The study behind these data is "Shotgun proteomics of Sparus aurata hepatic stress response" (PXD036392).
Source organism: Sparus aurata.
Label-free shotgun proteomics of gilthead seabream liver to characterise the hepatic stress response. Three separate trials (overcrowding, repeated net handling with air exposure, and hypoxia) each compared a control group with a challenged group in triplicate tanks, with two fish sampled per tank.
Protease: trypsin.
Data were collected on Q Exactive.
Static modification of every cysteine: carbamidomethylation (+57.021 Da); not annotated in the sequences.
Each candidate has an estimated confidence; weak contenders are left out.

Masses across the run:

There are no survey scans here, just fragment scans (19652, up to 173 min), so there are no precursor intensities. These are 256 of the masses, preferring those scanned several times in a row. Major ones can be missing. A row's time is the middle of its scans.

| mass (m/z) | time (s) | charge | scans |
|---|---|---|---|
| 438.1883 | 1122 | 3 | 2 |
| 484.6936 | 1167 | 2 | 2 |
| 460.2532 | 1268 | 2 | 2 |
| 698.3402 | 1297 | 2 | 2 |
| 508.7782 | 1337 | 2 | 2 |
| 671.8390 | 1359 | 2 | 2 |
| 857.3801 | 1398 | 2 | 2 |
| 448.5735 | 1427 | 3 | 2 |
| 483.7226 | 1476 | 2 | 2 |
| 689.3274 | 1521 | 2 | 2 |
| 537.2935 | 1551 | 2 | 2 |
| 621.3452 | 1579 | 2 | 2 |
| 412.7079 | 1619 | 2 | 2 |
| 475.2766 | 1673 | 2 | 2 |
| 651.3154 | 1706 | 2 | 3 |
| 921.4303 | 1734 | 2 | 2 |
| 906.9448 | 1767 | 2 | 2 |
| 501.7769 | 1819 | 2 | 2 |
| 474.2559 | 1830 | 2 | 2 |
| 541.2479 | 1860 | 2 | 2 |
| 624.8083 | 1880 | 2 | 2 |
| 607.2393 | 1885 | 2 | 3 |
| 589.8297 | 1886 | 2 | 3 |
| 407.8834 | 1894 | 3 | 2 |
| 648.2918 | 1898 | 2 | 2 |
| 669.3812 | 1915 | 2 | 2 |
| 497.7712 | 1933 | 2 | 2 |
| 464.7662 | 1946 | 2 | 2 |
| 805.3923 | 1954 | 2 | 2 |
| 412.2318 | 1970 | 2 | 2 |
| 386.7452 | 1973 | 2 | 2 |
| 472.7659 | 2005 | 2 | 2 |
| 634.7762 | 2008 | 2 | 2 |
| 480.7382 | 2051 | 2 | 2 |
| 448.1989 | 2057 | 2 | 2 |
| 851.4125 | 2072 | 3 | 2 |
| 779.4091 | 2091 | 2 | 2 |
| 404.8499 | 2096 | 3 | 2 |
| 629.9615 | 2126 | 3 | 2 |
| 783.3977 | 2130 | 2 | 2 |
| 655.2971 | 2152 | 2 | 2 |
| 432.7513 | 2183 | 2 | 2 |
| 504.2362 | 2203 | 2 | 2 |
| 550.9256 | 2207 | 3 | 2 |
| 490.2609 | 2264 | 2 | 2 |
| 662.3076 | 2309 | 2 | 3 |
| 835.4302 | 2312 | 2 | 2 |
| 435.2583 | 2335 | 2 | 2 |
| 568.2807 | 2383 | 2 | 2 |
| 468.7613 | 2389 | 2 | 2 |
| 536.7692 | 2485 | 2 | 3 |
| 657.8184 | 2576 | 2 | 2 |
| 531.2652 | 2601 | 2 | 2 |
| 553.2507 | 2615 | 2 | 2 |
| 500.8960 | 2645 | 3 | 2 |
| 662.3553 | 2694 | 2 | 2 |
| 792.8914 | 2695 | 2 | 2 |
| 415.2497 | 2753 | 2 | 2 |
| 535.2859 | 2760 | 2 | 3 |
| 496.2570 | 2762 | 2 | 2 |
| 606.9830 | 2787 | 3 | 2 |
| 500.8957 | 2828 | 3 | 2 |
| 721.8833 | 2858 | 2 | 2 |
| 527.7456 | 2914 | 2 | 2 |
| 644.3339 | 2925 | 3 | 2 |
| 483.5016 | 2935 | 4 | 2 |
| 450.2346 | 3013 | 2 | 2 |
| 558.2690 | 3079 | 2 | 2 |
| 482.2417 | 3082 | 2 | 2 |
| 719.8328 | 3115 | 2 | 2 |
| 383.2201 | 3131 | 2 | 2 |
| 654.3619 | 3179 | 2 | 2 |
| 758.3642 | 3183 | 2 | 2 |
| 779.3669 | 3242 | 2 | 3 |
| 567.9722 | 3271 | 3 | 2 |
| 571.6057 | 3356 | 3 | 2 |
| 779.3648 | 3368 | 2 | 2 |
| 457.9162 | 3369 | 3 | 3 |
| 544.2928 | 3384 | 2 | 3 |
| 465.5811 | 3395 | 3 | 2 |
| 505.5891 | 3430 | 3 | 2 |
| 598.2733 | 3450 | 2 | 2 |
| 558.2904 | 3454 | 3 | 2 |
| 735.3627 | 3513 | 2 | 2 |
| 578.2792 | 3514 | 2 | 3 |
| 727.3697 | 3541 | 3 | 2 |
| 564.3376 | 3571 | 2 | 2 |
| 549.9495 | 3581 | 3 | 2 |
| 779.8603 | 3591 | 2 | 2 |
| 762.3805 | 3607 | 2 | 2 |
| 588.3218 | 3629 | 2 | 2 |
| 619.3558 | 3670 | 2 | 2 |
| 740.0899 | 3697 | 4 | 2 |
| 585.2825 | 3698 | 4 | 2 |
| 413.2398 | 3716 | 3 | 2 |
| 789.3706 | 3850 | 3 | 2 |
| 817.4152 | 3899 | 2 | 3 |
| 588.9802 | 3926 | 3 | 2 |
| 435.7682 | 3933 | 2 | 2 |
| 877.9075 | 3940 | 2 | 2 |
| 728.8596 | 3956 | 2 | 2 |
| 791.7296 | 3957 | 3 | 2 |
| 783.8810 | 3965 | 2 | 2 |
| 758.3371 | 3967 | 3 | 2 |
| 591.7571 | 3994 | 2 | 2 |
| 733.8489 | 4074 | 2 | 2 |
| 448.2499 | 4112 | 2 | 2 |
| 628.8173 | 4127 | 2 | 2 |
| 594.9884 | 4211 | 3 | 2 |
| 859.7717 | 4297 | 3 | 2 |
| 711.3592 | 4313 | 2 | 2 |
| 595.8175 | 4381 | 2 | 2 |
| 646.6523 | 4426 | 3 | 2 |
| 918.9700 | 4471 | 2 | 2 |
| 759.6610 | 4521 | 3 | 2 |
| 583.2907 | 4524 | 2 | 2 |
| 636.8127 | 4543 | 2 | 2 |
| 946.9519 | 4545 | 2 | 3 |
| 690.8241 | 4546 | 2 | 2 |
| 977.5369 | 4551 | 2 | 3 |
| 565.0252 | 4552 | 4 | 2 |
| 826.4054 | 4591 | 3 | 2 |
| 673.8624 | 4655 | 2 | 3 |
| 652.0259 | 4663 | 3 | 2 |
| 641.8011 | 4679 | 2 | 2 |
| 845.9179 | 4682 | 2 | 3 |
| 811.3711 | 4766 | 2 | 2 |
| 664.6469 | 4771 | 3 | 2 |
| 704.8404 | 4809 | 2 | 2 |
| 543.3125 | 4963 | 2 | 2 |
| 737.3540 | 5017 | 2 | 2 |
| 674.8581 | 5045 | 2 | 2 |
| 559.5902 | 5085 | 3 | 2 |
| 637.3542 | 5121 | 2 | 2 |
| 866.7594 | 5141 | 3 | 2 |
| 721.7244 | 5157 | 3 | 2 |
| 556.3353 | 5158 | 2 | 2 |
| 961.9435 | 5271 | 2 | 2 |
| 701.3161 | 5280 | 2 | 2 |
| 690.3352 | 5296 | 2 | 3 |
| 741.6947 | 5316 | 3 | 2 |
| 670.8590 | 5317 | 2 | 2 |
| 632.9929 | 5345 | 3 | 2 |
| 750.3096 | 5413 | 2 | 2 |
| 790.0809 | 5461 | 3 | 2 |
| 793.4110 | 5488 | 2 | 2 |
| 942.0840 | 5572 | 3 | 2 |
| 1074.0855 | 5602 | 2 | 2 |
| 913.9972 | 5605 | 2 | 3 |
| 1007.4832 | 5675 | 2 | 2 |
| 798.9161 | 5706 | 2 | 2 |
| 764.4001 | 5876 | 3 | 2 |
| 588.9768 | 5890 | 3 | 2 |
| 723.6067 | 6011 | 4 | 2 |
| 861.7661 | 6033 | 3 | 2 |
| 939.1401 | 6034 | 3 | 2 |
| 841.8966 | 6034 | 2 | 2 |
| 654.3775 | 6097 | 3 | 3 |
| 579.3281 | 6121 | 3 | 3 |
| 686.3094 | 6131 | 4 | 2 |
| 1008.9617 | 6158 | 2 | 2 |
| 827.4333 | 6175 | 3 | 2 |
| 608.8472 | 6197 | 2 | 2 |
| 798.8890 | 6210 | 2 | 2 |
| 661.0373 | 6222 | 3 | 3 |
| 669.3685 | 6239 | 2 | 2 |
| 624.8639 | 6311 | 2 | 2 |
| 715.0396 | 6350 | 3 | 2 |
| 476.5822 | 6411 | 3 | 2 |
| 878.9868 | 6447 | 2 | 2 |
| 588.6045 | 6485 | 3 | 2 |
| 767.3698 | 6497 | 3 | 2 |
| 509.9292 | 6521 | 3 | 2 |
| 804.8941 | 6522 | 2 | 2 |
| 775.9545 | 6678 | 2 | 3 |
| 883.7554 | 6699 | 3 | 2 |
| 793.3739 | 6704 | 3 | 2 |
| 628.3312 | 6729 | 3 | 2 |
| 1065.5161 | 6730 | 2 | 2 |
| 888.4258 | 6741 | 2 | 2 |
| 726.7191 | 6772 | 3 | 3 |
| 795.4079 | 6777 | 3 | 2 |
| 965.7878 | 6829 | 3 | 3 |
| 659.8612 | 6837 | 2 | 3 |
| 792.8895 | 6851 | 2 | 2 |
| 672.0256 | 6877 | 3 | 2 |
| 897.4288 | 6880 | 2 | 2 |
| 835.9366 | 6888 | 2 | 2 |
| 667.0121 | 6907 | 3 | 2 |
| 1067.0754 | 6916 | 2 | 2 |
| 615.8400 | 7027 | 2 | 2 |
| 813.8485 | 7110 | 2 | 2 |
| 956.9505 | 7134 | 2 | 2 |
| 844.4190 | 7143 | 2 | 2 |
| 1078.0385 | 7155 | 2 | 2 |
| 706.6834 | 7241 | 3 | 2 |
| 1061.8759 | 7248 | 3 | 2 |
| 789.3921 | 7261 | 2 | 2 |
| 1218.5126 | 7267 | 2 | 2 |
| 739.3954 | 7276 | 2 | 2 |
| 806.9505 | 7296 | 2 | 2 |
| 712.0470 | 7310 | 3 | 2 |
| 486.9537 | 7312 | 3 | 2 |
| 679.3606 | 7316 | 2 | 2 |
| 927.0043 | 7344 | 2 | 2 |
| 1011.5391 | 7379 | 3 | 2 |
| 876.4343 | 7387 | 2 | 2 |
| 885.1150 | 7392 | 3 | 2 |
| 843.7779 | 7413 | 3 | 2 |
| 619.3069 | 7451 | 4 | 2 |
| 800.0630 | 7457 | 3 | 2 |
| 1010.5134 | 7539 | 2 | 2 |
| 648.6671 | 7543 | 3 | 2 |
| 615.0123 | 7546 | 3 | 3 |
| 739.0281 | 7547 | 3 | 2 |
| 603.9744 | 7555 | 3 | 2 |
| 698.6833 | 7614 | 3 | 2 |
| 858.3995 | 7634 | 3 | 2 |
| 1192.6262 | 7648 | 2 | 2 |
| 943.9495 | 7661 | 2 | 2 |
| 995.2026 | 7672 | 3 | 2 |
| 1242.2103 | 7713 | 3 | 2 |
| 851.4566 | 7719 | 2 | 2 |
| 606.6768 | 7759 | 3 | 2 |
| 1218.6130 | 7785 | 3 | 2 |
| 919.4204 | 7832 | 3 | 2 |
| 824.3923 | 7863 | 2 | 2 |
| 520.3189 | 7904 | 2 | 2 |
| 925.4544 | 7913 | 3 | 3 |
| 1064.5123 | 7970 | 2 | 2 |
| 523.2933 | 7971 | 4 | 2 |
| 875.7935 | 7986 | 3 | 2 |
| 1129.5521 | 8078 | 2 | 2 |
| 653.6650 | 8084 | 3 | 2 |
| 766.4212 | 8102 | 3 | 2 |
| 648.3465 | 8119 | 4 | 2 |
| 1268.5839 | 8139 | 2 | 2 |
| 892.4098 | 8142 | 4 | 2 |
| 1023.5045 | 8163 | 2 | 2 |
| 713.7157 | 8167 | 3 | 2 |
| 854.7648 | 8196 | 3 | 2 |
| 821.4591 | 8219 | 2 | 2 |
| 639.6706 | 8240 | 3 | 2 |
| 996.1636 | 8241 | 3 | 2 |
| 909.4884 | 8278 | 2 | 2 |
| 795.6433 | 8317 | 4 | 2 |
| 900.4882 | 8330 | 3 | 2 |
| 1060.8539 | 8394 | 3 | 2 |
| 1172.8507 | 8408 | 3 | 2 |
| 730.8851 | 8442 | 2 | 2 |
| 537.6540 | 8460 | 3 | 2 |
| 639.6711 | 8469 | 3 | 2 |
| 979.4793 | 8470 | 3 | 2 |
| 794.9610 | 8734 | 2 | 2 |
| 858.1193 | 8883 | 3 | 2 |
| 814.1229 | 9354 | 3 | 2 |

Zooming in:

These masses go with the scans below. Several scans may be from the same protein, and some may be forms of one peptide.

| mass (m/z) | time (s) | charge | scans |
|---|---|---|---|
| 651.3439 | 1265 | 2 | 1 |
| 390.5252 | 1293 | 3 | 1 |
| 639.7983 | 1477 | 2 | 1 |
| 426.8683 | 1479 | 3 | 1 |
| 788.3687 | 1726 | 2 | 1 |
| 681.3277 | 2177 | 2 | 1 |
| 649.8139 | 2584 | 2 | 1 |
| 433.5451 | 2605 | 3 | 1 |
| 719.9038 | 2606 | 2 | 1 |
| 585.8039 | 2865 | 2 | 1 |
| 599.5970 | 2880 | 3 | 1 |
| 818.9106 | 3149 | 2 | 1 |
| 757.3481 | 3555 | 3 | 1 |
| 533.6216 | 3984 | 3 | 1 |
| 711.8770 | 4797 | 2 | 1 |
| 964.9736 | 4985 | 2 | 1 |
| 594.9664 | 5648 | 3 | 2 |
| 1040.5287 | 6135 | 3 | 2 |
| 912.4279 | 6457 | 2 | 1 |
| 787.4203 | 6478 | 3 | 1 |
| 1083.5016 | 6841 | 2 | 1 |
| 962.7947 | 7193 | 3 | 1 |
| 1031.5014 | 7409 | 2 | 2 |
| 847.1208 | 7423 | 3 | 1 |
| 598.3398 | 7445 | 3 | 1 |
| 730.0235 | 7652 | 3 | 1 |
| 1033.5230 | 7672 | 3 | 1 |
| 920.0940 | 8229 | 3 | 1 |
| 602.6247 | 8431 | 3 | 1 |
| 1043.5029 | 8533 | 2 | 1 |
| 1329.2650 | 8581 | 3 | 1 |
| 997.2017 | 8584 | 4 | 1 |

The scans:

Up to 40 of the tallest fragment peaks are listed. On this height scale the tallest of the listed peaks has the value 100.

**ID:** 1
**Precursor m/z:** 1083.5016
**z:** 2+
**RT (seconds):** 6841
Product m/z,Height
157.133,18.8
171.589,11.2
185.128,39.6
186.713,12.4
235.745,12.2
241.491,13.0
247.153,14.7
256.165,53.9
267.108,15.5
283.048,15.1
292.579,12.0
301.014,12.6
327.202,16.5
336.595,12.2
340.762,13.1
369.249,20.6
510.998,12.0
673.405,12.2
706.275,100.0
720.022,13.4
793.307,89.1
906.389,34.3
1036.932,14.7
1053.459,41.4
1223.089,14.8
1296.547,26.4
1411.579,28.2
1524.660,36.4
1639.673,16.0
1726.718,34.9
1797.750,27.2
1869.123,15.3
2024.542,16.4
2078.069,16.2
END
Ion assignments:
706.275	y6
793.307	y7
906.389	y8
1053.459	y9
1296.547	y11
1411.579	y12
1524.660	y13
1639.673	y14
1726.718	y15
1797.750	y16
185.128	b2
256.165	b3
369.249	b4
157.133	a2
Matches:
1) AIAIASDLDDQFISPCGGCR	99%
From: Cytidine deaminase (CDA, A0A671WMM7)

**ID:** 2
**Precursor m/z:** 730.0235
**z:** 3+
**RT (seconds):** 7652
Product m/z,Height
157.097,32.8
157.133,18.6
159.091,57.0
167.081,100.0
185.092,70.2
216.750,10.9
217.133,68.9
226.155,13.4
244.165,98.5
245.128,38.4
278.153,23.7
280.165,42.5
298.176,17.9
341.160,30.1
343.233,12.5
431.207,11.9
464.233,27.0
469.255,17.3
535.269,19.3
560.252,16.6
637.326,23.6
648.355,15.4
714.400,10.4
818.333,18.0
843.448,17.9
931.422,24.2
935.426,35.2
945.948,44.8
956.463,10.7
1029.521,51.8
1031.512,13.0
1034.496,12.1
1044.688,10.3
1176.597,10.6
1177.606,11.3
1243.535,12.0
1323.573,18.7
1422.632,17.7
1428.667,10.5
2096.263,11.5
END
Ion assignments:
278.153	y2
464.233	y3
535.269	y4
648.355	y5
935.426	y8
1034.496	y9
1323.573	y11
1422.632	y12
945.948	y16++
185.092	b2
298.176	b3
167.081	b2-H2O
280.165	b3-H2O
157.097	a2
341.160	internal-PGW
469.255	internal-PGWK
159.091	W immonium
Matches:
1) PSLPGWKVECVGDDIAWMK	99%
From: phosphoenolpyruvate carboxykinase (GTP) (LOC115570473, A0A671VLK4)

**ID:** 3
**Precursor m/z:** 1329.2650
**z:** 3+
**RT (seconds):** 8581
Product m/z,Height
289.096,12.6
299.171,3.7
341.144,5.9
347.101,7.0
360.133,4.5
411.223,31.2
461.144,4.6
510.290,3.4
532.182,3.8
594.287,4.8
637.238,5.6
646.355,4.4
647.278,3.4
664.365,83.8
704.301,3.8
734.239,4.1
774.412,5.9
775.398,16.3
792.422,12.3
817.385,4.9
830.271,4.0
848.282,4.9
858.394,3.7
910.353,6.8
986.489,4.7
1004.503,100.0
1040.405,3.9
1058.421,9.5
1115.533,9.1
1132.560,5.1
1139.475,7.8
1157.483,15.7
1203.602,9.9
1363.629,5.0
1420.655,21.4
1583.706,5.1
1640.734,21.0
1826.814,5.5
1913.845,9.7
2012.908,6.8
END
Ion assignments:
411.223	y3
510.290	y4
664.365	y6
792.422	y7
1004.503	y9
1132.560	y10
1203.602	y11
1363.629	y12
1420.655	y13
1583.706	y14
1640.734	y15
1826.814	y16
1913.845	y17
2012.908	y18
347.101	b3
532.182	b5
734.239	b7
848.282	b9
1058.421	b11
1157.483	b12
646.355	y6-H2O
774.412	y7-H2O
775.398	y7-NH3
986.489	y9-H2O
1115.533	y10-NH3
830.271	b9-H2O
1040.405	b11-H2O
1139.475	b12-H2O
289.096	internal-CQ
299.171	internal-LQG
341.144	internal-QPD
360.133	internal-ACQ
461.144	internal-CQGD
594.287	internal-PDQPGV
Matches:
1) DACQGDSGGPLVCSGTLQGIVSWGYGCAQPDQPGVYTK	99%
From: trypsin (LOC115566650, A0A671WIX1)

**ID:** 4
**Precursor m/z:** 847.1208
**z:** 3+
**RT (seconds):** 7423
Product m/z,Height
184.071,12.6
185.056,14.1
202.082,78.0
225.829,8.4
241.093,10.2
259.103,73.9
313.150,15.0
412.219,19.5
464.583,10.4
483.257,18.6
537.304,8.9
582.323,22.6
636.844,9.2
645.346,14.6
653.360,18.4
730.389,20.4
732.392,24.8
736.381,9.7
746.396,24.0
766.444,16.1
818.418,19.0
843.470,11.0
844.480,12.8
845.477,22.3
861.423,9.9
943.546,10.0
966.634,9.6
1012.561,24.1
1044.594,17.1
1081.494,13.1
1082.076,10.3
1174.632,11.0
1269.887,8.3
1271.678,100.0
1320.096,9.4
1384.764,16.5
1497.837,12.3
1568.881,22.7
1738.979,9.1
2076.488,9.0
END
Ion assignments:
645.346	y5
746.396	y6
861.423	y7
1174.632	y10
1271.678	y11
1384.764	y12
1497.837	y13
1568.881	y14
1738.979	y16
202.082	b2
259.103	b3
184.071	b2-H2O
185.056	b2-NH3
241.093	b3-H2O
313.150	internal-PSGA
412.219	internal-PSGAV
483.257	internal-PSGAVA
Matches:
1) NSGMPSGAVAVAILPVTLDTPMNRK	90%
From: Dihydropteridine reductase (QDPR, A0A671W1N9)

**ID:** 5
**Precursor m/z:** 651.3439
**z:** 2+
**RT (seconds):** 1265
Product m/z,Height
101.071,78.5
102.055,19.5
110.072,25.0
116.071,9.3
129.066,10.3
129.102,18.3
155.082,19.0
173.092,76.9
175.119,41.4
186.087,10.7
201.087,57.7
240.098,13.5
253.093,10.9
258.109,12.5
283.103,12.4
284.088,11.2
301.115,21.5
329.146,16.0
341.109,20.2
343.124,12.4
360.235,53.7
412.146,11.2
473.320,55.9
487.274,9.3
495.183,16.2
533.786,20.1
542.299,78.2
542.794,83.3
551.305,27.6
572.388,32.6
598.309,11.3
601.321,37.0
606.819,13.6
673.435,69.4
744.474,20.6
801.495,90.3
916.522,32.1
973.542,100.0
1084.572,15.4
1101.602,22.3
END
Ion assignments:
175.119	y1
360.235	y3
473.320	y4
572.388	y5
673.435	y6
744.474	y7
801.495	y8
916.522	y9
973.542	y10
487.274	y10++
1101.602	y11
551.305	y11++
201.087	b2
329.146	b3
1084.572	y11-NH3
542.299	y11-H2O++
542.794	y11-NH3++
606.819	y12-H2O++
173.092	a2
129.066	internal-GA
186.087	internal-QG
240.098	internal-EQ-H2O
258.109	internal-EQ
301.115	internal-QGD
101.071	Q immonium
102.055	E immonium
Matches:
1) AEQGDGATVLGKR	99%
From: Dimethylglycine dehydrogenase, mitochondrial (DMGDH, A0A671VKX2)

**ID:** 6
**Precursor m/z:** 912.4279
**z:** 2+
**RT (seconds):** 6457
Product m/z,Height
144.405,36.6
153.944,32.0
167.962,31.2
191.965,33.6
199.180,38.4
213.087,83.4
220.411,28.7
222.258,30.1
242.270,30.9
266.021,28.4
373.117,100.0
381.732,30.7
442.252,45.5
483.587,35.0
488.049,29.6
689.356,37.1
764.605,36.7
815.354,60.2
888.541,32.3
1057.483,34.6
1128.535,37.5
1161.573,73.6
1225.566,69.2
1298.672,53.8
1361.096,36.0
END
Ion assignments:
815.354	y6
1057.483	y8
1128.535	y9
1225.566	y10
1161.573	y10-CH4SO
199.180	a2
373.117	internal-PDC
Matches:
1) LIPDCPAELAM[Oxidation]MYQR	45%
2) LIPDCPAELAMM[Oxidation]YQR	45%
From: Glutathione S-transferase rho (LOC115579343, A0A671U158)

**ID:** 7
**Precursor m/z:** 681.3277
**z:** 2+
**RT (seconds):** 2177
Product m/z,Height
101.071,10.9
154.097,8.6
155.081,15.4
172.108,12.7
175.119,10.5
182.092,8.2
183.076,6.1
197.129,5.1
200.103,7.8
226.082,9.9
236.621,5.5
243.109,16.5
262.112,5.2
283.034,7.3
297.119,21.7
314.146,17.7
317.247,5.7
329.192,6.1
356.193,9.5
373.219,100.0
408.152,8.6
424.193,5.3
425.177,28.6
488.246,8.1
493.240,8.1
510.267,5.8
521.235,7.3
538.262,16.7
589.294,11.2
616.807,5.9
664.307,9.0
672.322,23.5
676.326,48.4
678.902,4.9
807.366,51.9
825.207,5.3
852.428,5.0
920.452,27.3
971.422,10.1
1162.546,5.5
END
Ion assignments:
175.119	y1
373.219	y3
488.246	y4
589.294	y5
676.326	y6
807.366	y7
920.452	y8
1162.546	y10
200.103	b2
314.146	b3
356.193	y3-NH3
182.092	b2-H2O
183.076	b2-NH3
297.119	b3-NH3
424.193	b4-H2O
425.177	b4-NH3
538.262	b5-NH3
971.422	b9-H2O
101.071	a1
172.108	a2
672.322	precursor-H2O++
243.109	internal-NQ
Matches:
1) QANQLMSTDPTR	99%
From: Urocanate hydratase (UROC1, A0A671VXR9)

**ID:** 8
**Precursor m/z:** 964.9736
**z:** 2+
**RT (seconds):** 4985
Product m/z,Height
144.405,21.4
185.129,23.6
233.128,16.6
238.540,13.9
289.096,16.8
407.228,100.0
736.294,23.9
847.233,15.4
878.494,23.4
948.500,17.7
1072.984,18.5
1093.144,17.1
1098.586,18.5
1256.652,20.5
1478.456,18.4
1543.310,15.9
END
Ion assignments:
407.228	y3
878.494	y8
1098.586	y10
1256.652	y12
185.129	b2
289.096	internal-CQ
Matches:
1) LAAECQSAGYSGTLIPYK	90%
From: Dehydrogenase/reductase SDR family member 11 (DHRS11, A0A671YFM2)

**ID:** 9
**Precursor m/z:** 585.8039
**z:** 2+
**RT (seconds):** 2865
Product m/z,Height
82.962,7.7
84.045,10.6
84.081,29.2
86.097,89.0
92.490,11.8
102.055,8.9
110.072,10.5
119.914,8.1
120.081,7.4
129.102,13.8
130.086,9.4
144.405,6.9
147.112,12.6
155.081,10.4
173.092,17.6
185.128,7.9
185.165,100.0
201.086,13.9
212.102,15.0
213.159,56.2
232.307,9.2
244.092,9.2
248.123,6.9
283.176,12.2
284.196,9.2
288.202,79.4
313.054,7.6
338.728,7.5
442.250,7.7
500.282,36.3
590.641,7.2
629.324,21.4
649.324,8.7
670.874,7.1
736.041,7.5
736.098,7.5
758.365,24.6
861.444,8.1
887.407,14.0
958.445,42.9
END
Ion assignments:
288.202	y2
500.282	y4
629.324	y5
758.365	y6
887.407	y7
958.445	y8
213.159	b2
284.196	b3
185.165	a2
173.092	internal-AE-CO
185.128	internal-LA
201.086	internal-AE
84.045	E-H2O immonium
86.097	L/I immonium
102.055	E immonium
Matches:
1) VLAEEEPDLR	99%
From: Sepiapterin reductase (SPR, A0A671YBV4)

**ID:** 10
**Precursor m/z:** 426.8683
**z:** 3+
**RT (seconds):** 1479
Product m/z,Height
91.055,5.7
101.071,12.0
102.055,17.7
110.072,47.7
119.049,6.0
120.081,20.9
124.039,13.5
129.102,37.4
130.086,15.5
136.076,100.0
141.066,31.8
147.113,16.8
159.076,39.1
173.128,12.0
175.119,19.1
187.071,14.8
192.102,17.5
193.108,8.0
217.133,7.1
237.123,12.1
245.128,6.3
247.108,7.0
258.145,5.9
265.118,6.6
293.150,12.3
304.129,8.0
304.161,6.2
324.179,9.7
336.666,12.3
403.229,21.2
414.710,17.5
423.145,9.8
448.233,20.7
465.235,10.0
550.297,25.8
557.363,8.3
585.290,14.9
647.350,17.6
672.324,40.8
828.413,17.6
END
Ion assignments:
175.119	y1
448.233	y3
585.290	y4
293.150	y4++
672.324	y5
336.666	y5++
828.413	y7
414.710	y7++
465.235	y8++
187.071	b2
159.076	a2
237.123	internal-YT-CO
247.108	internal-YT-H2O
258.145	internal-TGV
265.118	internal-YT
102.055	E immonium
110.072	H immonium
136.076	Y immonium
Matches:
1) GEYTGVSHCLR	99%
From: Mitochondrial dicarboxylate carrier (SLC25A10, A0A671YT61)

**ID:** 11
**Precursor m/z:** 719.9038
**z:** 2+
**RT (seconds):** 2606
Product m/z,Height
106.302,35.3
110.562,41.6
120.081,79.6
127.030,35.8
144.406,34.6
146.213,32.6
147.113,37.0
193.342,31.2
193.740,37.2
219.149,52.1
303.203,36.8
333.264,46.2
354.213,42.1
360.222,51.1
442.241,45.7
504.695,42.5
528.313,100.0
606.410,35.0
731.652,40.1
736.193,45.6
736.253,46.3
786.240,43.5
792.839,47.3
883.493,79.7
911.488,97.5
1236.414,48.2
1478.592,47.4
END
Ion assignments:
147.113	y1
303.203	y3
360.222	y4
528.313	y6
911.488	b8
883.493	a8
Matches:
1) SQRDTIPIPAGGVK	90%
From: phosphoenolpyruvate carboxykinase (GTP) (LOC115570473, A0A671VLK4)

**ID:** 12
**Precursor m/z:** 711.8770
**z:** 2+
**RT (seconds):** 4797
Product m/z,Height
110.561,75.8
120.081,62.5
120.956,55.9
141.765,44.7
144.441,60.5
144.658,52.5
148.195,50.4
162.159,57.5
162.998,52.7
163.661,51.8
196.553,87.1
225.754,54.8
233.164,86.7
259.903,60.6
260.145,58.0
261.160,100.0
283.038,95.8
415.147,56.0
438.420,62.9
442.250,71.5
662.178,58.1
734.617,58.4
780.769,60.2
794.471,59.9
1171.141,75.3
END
Ion assignments: no ion series assigned
Matches: no confident match

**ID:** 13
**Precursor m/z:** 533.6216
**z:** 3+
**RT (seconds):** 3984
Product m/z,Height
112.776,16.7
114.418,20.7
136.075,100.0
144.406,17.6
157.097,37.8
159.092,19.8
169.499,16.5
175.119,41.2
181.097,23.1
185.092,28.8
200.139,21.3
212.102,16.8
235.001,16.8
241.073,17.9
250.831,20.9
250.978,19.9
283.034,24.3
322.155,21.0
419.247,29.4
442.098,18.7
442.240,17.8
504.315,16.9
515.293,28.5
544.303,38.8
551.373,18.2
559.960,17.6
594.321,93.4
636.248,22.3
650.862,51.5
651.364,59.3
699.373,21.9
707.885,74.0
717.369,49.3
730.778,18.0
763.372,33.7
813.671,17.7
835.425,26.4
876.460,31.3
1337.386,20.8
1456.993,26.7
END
Ion assignments:
175.119	y1
594.321	y10++
650.862	y11++
707.885	y12++
185.092	b2
699.373	y12-NH3++
157.097	a2
651.364	y11++ 13C
Matches:
1) SPNLTAEEERLALR	90%
From: Urocanate hydratase (UROC1, A0A671VXR9)

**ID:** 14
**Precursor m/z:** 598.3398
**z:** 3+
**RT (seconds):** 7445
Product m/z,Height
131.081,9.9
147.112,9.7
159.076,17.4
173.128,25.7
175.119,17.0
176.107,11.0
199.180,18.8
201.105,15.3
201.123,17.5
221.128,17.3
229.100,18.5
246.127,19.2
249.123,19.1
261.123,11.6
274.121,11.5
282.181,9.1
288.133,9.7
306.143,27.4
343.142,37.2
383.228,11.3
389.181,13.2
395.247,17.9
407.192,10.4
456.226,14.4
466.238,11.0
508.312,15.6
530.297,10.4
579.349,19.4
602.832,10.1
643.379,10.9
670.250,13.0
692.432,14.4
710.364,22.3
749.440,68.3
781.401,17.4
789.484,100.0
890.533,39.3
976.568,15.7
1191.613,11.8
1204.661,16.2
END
Ion assignments:
175.119	y1
749.440	y7
976.568	y9
1204.661	y11
602.832	y11++
201.123	b2
456.226	b4-H2O
173.128	a2
343.142	internal-PMN
Matches:
1) SLICLPMNLPGVHIAR picked at isotope +2	65%
2) something unlisted	35%
From: Zgc:85777 (zgc:85777, A0A671TMC3), if the peptide is right

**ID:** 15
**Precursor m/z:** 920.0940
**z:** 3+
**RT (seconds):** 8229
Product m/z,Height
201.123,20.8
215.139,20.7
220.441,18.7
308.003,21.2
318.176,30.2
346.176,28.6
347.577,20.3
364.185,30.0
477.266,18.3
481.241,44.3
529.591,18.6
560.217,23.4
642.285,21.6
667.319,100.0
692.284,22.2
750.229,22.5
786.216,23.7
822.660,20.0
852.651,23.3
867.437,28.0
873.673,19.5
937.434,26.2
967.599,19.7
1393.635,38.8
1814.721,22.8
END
Ion assignments:
318.176	y3
481.241	y4
667.319	y5
867.437	y7
1393.635	y12
201.123	b2
364.185	b3
477.266	b4
346.176	b3-H2O
215.139	internal-IT
Matches:
1) LSYITLDTDDIDPEGNETVWYNGK	90%
From: Dimethylglycine dehydrogenase, mitochondrial (DMGDH, A0A671VKX2)

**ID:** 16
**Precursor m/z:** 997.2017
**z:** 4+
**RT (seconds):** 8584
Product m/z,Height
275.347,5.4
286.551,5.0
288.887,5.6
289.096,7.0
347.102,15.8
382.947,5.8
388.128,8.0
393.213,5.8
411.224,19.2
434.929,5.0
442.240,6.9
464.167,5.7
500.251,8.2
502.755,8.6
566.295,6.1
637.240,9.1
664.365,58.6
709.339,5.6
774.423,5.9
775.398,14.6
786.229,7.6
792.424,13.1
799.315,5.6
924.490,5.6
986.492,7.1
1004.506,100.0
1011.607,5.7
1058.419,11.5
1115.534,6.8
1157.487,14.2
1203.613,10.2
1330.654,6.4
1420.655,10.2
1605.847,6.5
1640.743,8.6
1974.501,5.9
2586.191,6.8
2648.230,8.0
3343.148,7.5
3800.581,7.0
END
Same neutral mass as scan 3, at another charge and at about the same time. Shared peaks include scan 3's b11, b12, y3, y6, y7, y9, y13 and y15.
Ion assignments:
411.224	y3
664.365	y6
792.424	y7
1004.506	y9
502.755	y9++
1420.655	y13
1640.743	y15
347.102	b3
1058.419	b11
1157.487	b12
393.213	y3-H2O
775.398	y7-NH3
986.492	y9-H2O
1115.534	y10-NH3
289.096	internal-CQ
Matches:
1) DACQGDSGGPLVCSGTLQGIVSWGYGCAQPDQPGVYTK	90%
From: trypsin (LOC115566650, A0A671WIX1)

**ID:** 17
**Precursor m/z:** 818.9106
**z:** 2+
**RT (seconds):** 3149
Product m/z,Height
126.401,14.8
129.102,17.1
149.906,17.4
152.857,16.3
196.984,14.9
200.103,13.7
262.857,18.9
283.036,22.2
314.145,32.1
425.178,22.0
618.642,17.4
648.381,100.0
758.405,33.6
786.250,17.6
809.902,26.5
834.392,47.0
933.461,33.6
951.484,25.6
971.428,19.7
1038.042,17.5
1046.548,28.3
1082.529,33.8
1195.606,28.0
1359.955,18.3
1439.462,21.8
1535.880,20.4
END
Against scan 7, the neutral mass is about 275.17 Da heavier. Shared peaks include scan 7's b2 and b3. Moved by the same mass: scan 7's y3 to 648.381 (y5 here), y6 to 951.484 (y8 here), y7 to 1082.529 (y9 here), y8 to 1195.606 (y10 here).
Ion assignments:
648.381	y5
951.484	y8
1082.529	y9
1195.606	y10
200.103	b2
314.145	b3
129.102	y1-H2O
425.178	b4-NH3
971.428	b9-H2O
809.902	precursor-H2O++
Matches:
1) QANQLMSTDPTRFK	90%
From: Urocanate hydratase (UROC1, A0A671VXR9)

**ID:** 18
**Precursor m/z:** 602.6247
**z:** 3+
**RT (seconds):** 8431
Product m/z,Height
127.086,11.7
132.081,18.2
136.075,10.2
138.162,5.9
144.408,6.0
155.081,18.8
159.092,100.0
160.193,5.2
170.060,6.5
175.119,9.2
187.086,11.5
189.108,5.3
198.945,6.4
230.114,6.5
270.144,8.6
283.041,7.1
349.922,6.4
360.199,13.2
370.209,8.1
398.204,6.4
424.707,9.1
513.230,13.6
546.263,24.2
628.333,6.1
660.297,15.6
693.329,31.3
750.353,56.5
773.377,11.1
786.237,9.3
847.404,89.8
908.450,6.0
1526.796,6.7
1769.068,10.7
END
Ion assignments:
175.119	y1
360.199	y3
546.263	y5
693.329	y6
750.353	y7
847.404	y8
513.230	b6
660.297	b7
773.377	b8
127.086	internal-PG-CO
155.081	internal-PG
230.114	internal-ATG
270.144	internal-PAT
398.204	internal-PATGA
159.092	W immonium
Matches:
1) DPATGAFLWPGFGENAR	99%
From: phosphoenolpyruvate carboxykinase (GTP) (LOC115570473, A0A671VLK4)

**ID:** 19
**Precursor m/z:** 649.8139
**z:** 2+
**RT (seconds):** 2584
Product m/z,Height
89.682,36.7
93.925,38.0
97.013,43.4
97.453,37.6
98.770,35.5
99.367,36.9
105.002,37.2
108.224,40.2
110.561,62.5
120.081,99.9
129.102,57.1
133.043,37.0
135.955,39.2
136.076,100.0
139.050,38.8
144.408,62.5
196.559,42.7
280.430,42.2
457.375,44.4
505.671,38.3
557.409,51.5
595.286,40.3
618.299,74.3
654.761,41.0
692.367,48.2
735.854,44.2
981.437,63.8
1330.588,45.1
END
Ion assignments:
692.367	y5
981.437	y7
129.102	y1-H2O
120.081	F immonium
133.043	C(cam) immonium
136.076	Y immonium
Matches:
1) FGLCEERYPK	60%
2) something unlisted	40%
From: Glutathione S-transferase rho (LOC115579343, A0A671U158), if the peptide is right

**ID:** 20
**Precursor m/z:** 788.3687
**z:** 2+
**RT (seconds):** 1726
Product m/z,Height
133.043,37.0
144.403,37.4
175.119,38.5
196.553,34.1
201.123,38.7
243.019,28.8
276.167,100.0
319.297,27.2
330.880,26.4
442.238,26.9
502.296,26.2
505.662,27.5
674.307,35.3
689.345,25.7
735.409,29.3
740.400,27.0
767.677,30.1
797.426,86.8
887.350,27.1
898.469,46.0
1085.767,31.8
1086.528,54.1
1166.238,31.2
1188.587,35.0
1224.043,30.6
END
Ion assignments:
175.119	y1
502.296	y4
740.400	y6
797.426	y7
898.469	y8
1086.528	y10
674.307	y12++
201.123	a2
133.043	C(cam) immonium
Matches:
1) EVCTGMTGHTEVVR	98%
From: Mitochondrial peptide methionine sulfoxide reductase (msraa, A0A671UEN8)

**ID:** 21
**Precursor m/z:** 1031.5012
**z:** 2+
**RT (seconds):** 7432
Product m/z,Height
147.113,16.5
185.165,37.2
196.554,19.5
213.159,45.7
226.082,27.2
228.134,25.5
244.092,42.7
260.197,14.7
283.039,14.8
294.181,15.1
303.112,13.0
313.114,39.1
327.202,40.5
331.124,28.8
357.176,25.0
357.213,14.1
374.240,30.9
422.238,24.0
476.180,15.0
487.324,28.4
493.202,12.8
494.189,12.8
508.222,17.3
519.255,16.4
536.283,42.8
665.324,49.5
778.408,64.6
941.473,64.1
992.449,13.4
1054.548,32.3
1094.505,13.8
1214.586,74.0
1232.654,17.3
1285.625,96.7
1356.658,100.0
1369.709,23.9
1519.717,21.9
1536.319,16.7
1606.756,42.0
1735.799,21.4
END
Ion assignments:
147.113	y1
294.181	y2
422.238	y3
536.283	y4
665.324	y5
778.408	y6
941.473	y7
1054.548	y8
1214.586	y9
1285.625	y10
1356.658	y11
1519.717	y12
1606.756	y13
1735.799	y14
213.159	b2
327.202	b3
519.255	y4-NH3
185.165	a2
226.082	internal-NE-H2O
228.134	internal-LN
244.092	internal-NE
303.112	internal-AAC
313.114	internal-NES-H2O
331.124	internal-NES
357.176	internal-LNE
494.189	internal-NESY
508.222	internal-ACLY
Matches:
1) VLNESYAACLYLENQFK	99%
From: a variant or close relative of Glutathione S-transferase rho (LOC115579343, A0A671U158)

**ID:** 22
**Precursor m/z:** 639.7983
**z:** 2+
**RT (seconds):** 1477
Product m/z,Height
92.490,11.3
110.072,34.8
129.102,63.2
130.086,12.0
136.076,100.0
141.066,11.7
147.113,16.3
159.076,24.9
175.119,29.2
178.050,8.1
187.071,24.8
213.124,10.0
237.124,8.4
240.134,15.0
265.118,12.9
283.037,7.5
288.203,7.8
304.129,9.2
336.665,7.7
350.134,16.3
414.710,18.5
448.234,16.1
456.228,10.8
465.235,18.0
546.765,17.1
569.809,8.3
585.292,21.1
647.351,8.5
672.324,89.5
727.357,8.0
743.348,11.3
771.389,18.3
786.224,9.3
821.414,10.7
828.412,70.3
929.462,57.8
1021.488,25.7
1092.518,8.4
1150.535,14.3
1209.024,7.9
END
The same neutral mass as scan 10, in a different charge state and at about the same time. Shared peaks include scan 10's y1, y3, y4, y5, y5++, y7, y7++ and y8++.
Ion assignments:
175.119	y1
288.203	y2
448.234	y3
585.292	y4
672.324	y5
336.665	y5++
771.389	y6
828.412	y7
414.710	y7++
929.462	y8
465.235	y8++
1092.518	y9
546.765	y9++
187.071	b2
350.134	b3
456.228	y8-H2O++
159.076	a2
237.124	internal-YT-CO
265.118	internal-YT
110.072	H immonium
136.076	Y immonium
Matches:
1) GEYTGVSHCLR	99%
From: Mitochondrial dicarboxylate carrier (SLC25A10, A0A671YT61)

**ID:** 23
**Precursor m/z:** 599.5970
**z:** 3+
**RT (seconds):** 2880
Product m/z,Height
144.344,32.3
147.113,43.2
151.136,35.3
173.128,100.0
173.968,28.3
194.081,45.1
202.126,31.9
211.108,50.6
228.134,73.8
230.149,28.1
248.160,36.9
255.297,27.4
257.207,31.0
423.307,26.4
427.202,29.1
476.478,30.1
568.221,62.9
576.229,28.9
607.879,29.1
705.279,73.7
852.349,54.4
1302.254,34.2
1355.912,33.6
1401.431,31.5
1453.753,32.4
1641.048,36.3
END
Ion assignments:
147.113	y1
248.160	y2
568.221	y4
705.279	y5
852.349	y6
228.134	b2
230.149	y2-H2O
211.108	b2-NH3
Matches:
1) VQSIEMEQFHCCTK	90%
From: Asparagine synthetase [glutamine-hydrolyzing] (ASNS, A0A671WEI7)

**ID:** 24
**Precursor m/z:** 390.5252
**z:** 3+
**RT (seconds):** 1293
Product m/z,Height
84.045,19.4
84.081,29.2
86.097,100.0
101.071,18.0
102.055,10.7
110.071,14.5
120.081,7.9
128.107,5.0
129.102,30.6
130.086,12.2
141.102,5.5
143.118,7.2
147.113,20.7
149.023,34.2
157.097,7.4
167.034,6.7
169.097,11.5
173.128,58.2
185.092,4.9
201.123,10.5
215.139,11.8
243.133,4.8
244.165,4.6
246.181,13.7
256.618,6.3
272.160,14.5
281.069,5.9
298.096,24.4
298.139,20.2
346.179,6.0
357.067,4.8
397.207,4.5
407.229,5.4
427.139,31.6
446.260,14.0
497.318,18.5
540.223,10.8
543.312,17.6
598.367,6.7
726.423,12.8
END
Ion assignments:
147.113	y1
246.181	y2
446.260	y4
543.312	y5
272.160	y5++
298.096	b2
427.139	b3
540.223	b4
129.102	y1-H2O
130.086	y1-NH3
141.102	internal-PA-CO
157.097	internal-SP-CO
169.097	internal-PA
173.128	internal-LS-CO
185.092	internal-SP
201.123	internal-LS
215.139	internal-EL-CO
243.133	internal-EL
298.139	internal-PAE
397.207	internal-PAEV
84.045	E-H2O immonium
84.081	K-NH3 immonium
86.097	L/I immonium
102.055	E immonium
110.071	H immonium
Matches:
1) CHELSPAEVK	99%
From: Testin (TES, A0A671V1X9)

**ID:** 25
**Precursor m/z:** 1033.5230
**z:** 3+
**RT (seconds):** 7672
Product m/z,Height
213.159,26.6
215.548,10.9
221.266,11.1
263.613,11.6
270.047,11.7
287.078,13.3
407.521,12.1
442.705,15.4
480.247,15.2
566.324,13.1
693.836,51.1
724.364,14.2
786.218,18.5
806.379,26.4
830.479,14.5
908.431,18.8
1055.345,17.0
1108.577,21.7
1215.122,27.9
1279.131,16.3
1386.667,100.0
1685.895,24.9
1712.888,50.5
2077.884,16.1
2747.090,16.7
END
Ion assignments:
806.379	y7
1386.667	y13
693.836	y13++
1108.577	y20++
1279.131	y23++
213.159	b2
1712.888	b15
480.247	internal-PGPLD
Matches:
1) VLAEEEPDLRVLNYAPGPLDTAMQTEAR	60%
2) something unlisted	40%
From: Sepiapterin reductase (SPR, A0A671YBV4), if the peptide is right

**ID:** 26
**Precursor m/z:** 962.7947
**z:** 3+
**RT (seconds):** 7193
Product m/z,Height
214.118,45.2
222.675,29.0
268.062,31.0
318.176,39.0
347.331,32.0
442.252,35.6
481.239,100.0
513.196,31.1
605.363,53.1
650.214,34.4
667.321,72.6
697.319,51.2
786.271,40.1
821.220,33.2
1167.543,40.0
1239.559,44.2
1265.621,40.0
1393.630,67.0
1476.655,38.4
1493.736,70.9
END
Relative to scan 15, this peptide measures about 128.10 Da heavier. The peaks in common include scan 15's y3, y4, y5 and y12. Shifted by that mass: that scan's b4 to 605.363 (b5 here).
Ion assignments:
318.176	y3
481.239	y4
667.321	y5
1167.543	y10
1393.630	y12
697.319	y12++
605.363	b5
1265.621	b11
1493.736	b13
Matches:
1) KLSYITLDTDDIDPEGNETVWYNGK	90%
From: Dimethylglycine dehydrogenase, mitochondrial (DMGDH, A0A671VKX2)

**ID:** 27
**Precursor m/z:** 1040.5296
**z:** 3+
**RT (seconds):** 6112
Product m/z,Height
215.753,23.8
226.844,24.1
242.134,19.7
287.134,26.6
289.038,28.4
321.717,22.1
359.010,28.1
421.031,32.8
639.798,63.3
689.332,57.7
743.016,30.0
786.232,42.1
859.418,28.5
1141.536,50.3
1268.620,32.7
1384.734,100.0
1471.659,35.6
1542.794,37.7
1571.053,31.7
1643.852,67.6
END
Ion assignments:
1384.734	y13
1542.794	y15
1643.852	y16
1141.536	b11
639.798	b12++
689.332	b13++
859.418	b17-H2O++
287.134	internal-TAN
Matches:
1) GAVDECKPANVHVVTGTPEETANILAGLEK	60%
2) something unlisted	40%
From: phosphoenolpyruvate carboxykinase (GTP) (LOC115570473, A0A671VLK4), if the peptide is right

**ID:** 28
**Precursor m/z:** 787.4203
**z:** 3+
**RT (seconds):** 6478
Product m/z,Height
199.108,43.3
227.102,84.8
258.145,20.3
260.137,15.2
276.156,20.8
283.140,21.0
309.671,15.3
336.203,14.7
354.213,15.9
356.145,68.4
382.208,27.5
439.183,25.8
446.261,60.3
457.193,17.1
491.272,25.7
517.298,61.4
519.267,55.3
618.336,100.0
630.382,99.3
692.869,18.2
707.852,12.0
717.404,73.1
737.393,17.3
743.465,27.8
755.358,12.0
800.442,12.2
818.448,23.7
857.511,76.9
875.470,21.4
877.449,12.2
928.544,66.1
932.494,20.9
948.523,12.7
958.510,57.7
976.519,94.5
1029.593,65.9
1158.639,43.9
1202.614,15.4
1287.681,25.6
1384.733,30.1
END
Ion assignments:
276.156	y2
446.261	y4
517.298	y5
630.382	y6
743.465	y7
857.511	y8
928.544	y9
1029.593	y10
1158.639	y11
1287.681	y12
1384.733	y13
692.869	y13++
283.140	b3
382.208	b4
519.267	b5
260.137	b5++
618.336	b6
309.671	b6++
717.404	b7
818.448	b8
875.470	b9
976.519	b10
1202.614	b12
258.145	y2-H2O
800.442	b8-H2O
958.510	b10-H2O
707.852	b14-H2O++
354.213	a4
491.272	a5
948.523	a10
199.108	internal-TP
227.102	internal-PE
336.203	internal-VHV
356.145	internal-PEE
457.193	internal-TPEE
Matches:
1) PANVHVVTGTPEETANILAGLEK	99%
From: phosphoenolpyruvate carboxykinase (GTP) (LOC115570473, A0A671VLK4)

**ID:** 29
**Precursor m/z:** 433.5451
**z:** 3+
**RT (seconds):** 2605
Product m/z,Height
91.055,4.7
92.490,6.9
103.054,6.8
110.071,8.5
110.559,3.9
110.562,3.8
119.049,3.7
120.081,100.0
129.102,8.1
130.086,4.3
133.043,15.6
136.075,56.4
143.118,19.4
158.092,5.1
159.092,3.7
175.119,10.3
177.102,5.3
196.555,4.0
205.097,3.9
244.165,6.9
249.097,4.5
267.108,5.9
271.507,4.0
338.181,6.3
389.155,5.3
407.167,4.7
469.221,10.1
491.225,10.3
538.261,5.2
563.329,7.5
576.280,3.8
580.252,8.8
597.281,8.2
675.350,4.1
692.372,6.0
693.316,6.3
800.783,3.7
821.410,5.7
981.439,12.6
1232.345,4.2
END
Ion assignments:
244.165	y2
563.329	y4
692.372	y5
821.410	y6
981.439	y7
491.225	y7++
576.280	y9++
205.097	b2
129.102	y1-H2O
130.086	y1-NH3
675.350	y5-NH3
338.181	y5-NH3++
177.102	a2
120.081	F immonium
133.043	C(cam) immonium
136.075	Y immonium
Matches:
1) FGLCEERYPK	99%
From: Glutathione S-transferase rho (LOC115579343, A0A671U158)

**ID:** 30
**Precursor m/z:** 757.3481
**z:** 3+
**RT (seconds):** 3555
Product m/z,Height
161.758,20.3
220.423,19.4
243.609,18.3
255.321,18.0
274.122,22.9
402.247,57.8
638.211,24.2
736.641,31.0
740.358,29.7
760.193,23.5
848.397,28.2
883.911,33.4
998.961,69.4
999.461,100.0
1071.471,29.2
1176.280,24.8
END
Ion assignments:
402.247	y3
740.358	y11++
848.397	y13++
883.911	y14++
998.961	y16++
274.122	b2
999.461	y16++ 13C
Matches:
1) ICTEATDCIRQQYNDNIR	90%
From: Urocanate hydratase (UROC1, A0A671VXR9)

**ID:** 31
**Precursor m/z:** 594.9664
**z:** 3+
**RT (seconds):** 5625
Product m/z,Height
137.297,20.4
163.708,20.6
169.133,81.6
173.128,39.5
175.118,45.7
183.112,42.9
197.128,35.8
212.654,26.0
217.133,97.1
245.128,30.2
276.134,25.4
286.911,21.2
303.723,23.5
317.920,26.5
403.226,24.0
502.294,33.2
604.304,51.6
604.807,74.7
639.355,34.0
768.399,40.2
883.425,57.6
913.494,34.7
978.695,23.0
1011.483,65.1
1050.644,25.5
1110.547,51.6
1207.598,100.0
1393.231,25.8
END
Ion assignments:
175.118	y1
403.226	y3
502.294	y4
639.355	y5
768.399	y6
883.425	y7
1011.483	y8
1110.547	y9
1207.598	y10
604.304	y10++
183.112	b2-H2O
173.128	a2
169.133	internal-PV-CO
197.128	internal-PV
217.133	internal-PF-CO
245.128	internal-PF
604.807	y10++ 13C
Matches:
1) VTMPFPVQDEHVLDR	99%
From: Urocanate hydratase (UROC1, A0A671VXR9)

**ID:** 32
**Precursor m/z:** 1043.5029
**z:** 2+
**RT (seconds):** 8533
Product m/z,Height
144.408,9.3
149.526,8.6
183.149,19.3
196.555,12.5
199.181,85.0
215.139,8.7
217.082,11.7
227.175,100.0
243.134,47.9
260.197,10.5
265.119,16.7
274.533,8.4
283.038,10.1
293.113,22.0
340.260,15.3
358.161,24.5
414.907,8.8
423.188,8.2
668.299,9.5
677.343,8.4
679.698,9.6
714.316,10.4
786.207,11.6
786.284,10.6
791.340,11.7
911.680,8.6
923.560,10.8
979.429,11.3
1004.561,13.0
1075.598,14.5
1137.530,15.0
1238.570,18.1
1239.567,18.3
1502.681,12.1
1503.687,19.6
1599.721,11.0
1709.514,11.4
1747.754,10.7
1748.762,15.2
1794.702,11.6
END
Ion assignments:
1137.530	y10
1238.570	y11
1502.681	y13
227.175	b2
340.260	b3
243.134	y2-H2O
668.299	y5-H2O
199.181	a2
217.082	internal-DT
265.119	internal-TY
293.113	internal-YE
358.161	internal-LED
1239.567	y11 13C
1503.687	y13 13C
Matches:
1) LLLEDTYTSGAHVDFYEL	90%
From: Sepiapterin reductase (SPR, A0A671YBV4)

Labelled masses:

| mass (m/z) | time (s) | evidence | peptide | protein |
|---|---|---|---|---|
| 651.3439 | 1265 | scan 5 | AEQGDGATVLGKR | DMGDH |
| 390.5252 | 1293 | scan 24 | CHELSPAEVK | TES |
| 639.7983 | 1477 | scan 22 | GEYTGVSHCLR | SLC25A10 |
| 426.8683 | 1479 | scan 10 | GEYTGVSHCLR | SLC25A10 |
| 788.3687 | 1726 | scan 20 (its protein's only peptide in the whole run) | EVCTGMTGHTEVVR | msraa (rests on one peptide) |
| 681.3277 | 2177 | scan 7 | QANQLMSTDPTR | UROC1 |
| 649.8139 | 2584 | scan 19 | FGLCEERYPK (uncertain) | Glutathione S-transferase rho (A0A671U158), if the peptide is right |
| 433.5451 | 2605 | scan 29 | FGLCEERYPK | Glutathione S-transferase rho (A0A671U158) |
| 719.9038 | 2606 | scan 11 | SQRDTIPIPAGGVK | phosphoenolpyruvate carboxykinase (GTP) (A0A671VLK4) |
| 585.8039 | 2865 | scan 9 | VLAEEEPDLR | SPR |
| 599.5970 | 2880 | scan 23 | VQSIEMEQFHCCTK | ASNS |
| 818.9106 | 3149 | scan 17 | QANQLMSTDPTRFK | UROC1 |
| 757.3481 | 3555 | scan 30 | ICTEATDCIRQQYNDNIR | UROC1 |
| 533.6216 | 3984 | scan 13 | SPNLTAEEERLALR | UROC1 |
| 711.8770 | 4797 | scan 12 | unknown | - |
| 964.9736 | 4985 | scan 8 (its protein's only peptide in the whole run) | LAAECQSAGYSGTLIPYK | DHRS11 (rests on one peptide) |
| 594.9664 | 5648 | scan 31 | VTMPFPVQDEHVLDR | UROC1 |
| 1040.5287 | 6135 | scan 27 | GAVDECKPANVHVVTGTPEETANILAGLEK (uncertain) | phosphoenolpyruvate carboxykinase (GTP) (A0A671VLK4), if the peptide is right |
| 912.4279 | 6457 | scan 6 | LIPDCPAELAM[Oxidation]MYQR (site uncertain) | Glutathione S-transferase rho (A0A671U158) |
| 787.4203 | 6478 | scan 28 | PANVHVVTGTPEETANILAGLEK | phosphoenolpyruvate carboxykinase (GTP) (A0A671VLK4) |
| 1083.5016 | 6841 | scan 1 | AIAIASDLDDQFISPCGGCR | CDA |
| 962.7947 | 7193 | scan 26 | KLSYITLDTDDIDPEGNETVWYNGK | DMGDH |
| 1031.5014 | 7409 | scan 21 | VLNESYAACLYLENQFK | a variant or close relative of Glutathione S-transferase rho (A0A671U158) |
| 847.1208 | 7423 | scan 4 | NSGMPSGAVAVAILPVTLDTPMNRK | QDPR |
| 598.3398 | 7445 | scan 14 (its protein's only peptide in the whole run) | SLICLPMNLPGVHIAR picked at isotope +2 (uncertain) | Zgc:85777 (A0A671TMC3), if the peptide is right (rests on one peptide) |
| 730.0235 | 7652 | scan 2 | PSLPGWKVECVGDDIAWMK | phosphoenolpyruvate carboxykinase (GTP) (A0A671VLK4) |
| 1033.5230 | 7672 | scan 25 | VLAEEEPDLRVLNYAPGPLDTAMQTEAR (uncertain) | SPR, if the peptide is right |
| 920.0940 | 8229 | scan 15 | LSYITLDTDDIDPEGNETVWYNGK | DMGDH |
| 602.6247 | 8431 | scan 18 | DPATGAFLWPGFGENAR | phosphoenolpyruvate carboxykinase (GTP) (A0A671VLK4) |
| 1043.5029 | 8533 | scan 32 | LLLEDTYTSGAHVDFYEL | SPR |
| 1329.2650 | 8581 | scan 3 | DACQGDSGGPLVCSGTLQGIVSWGYGCAQPDQPGVYTK | trypsin (A0A671WIX1) |
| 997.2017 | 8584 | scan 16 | DACQGDSGGPLVCSGTLQGIVSWGYGCAQPDQPGVYTK | trypsin (A0A671WIX1) |

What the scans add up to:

- Scans 2, 11, 18 and 28: 4 peptides of phosphoenolpyruvate carboxykinase (GTP) (LOC115570473, A0A671VLK4). These scans cover residues 51-73, 109-122, 311-329 and 521-537 of its 627 residues. Scan 27 may belong here too.
- Scans 5, 15 and 26: 3 peptides of Dimethylglycine dehydrogenase, mitochondrial (DMGDH, A0A671VKX2). These scans cover residues 38-50 and 776-800 of its 870 residues.
- Scans 6, 21 and 29: 3 peptides of Glutathione S-transferase rho (LOC115579343, A0A671U158) or of its close relatives. Scan 19 may belong here too.
- Scans 7, 13, 17, 30 and 31: 5 peptides of Urocanate hydratase (UROC1, A0A671VXR9). These scans cover residues 33-46, 379-392, 491-508 and 673-687 of its 691 residues.
- Scans 9 and 32: 2 peptides of Sepiapterin reductase (SPR, A0A671YBV4). These scans cover residues 191-200 and 252-269 of its 269 residues. Scan 25 may belong here too.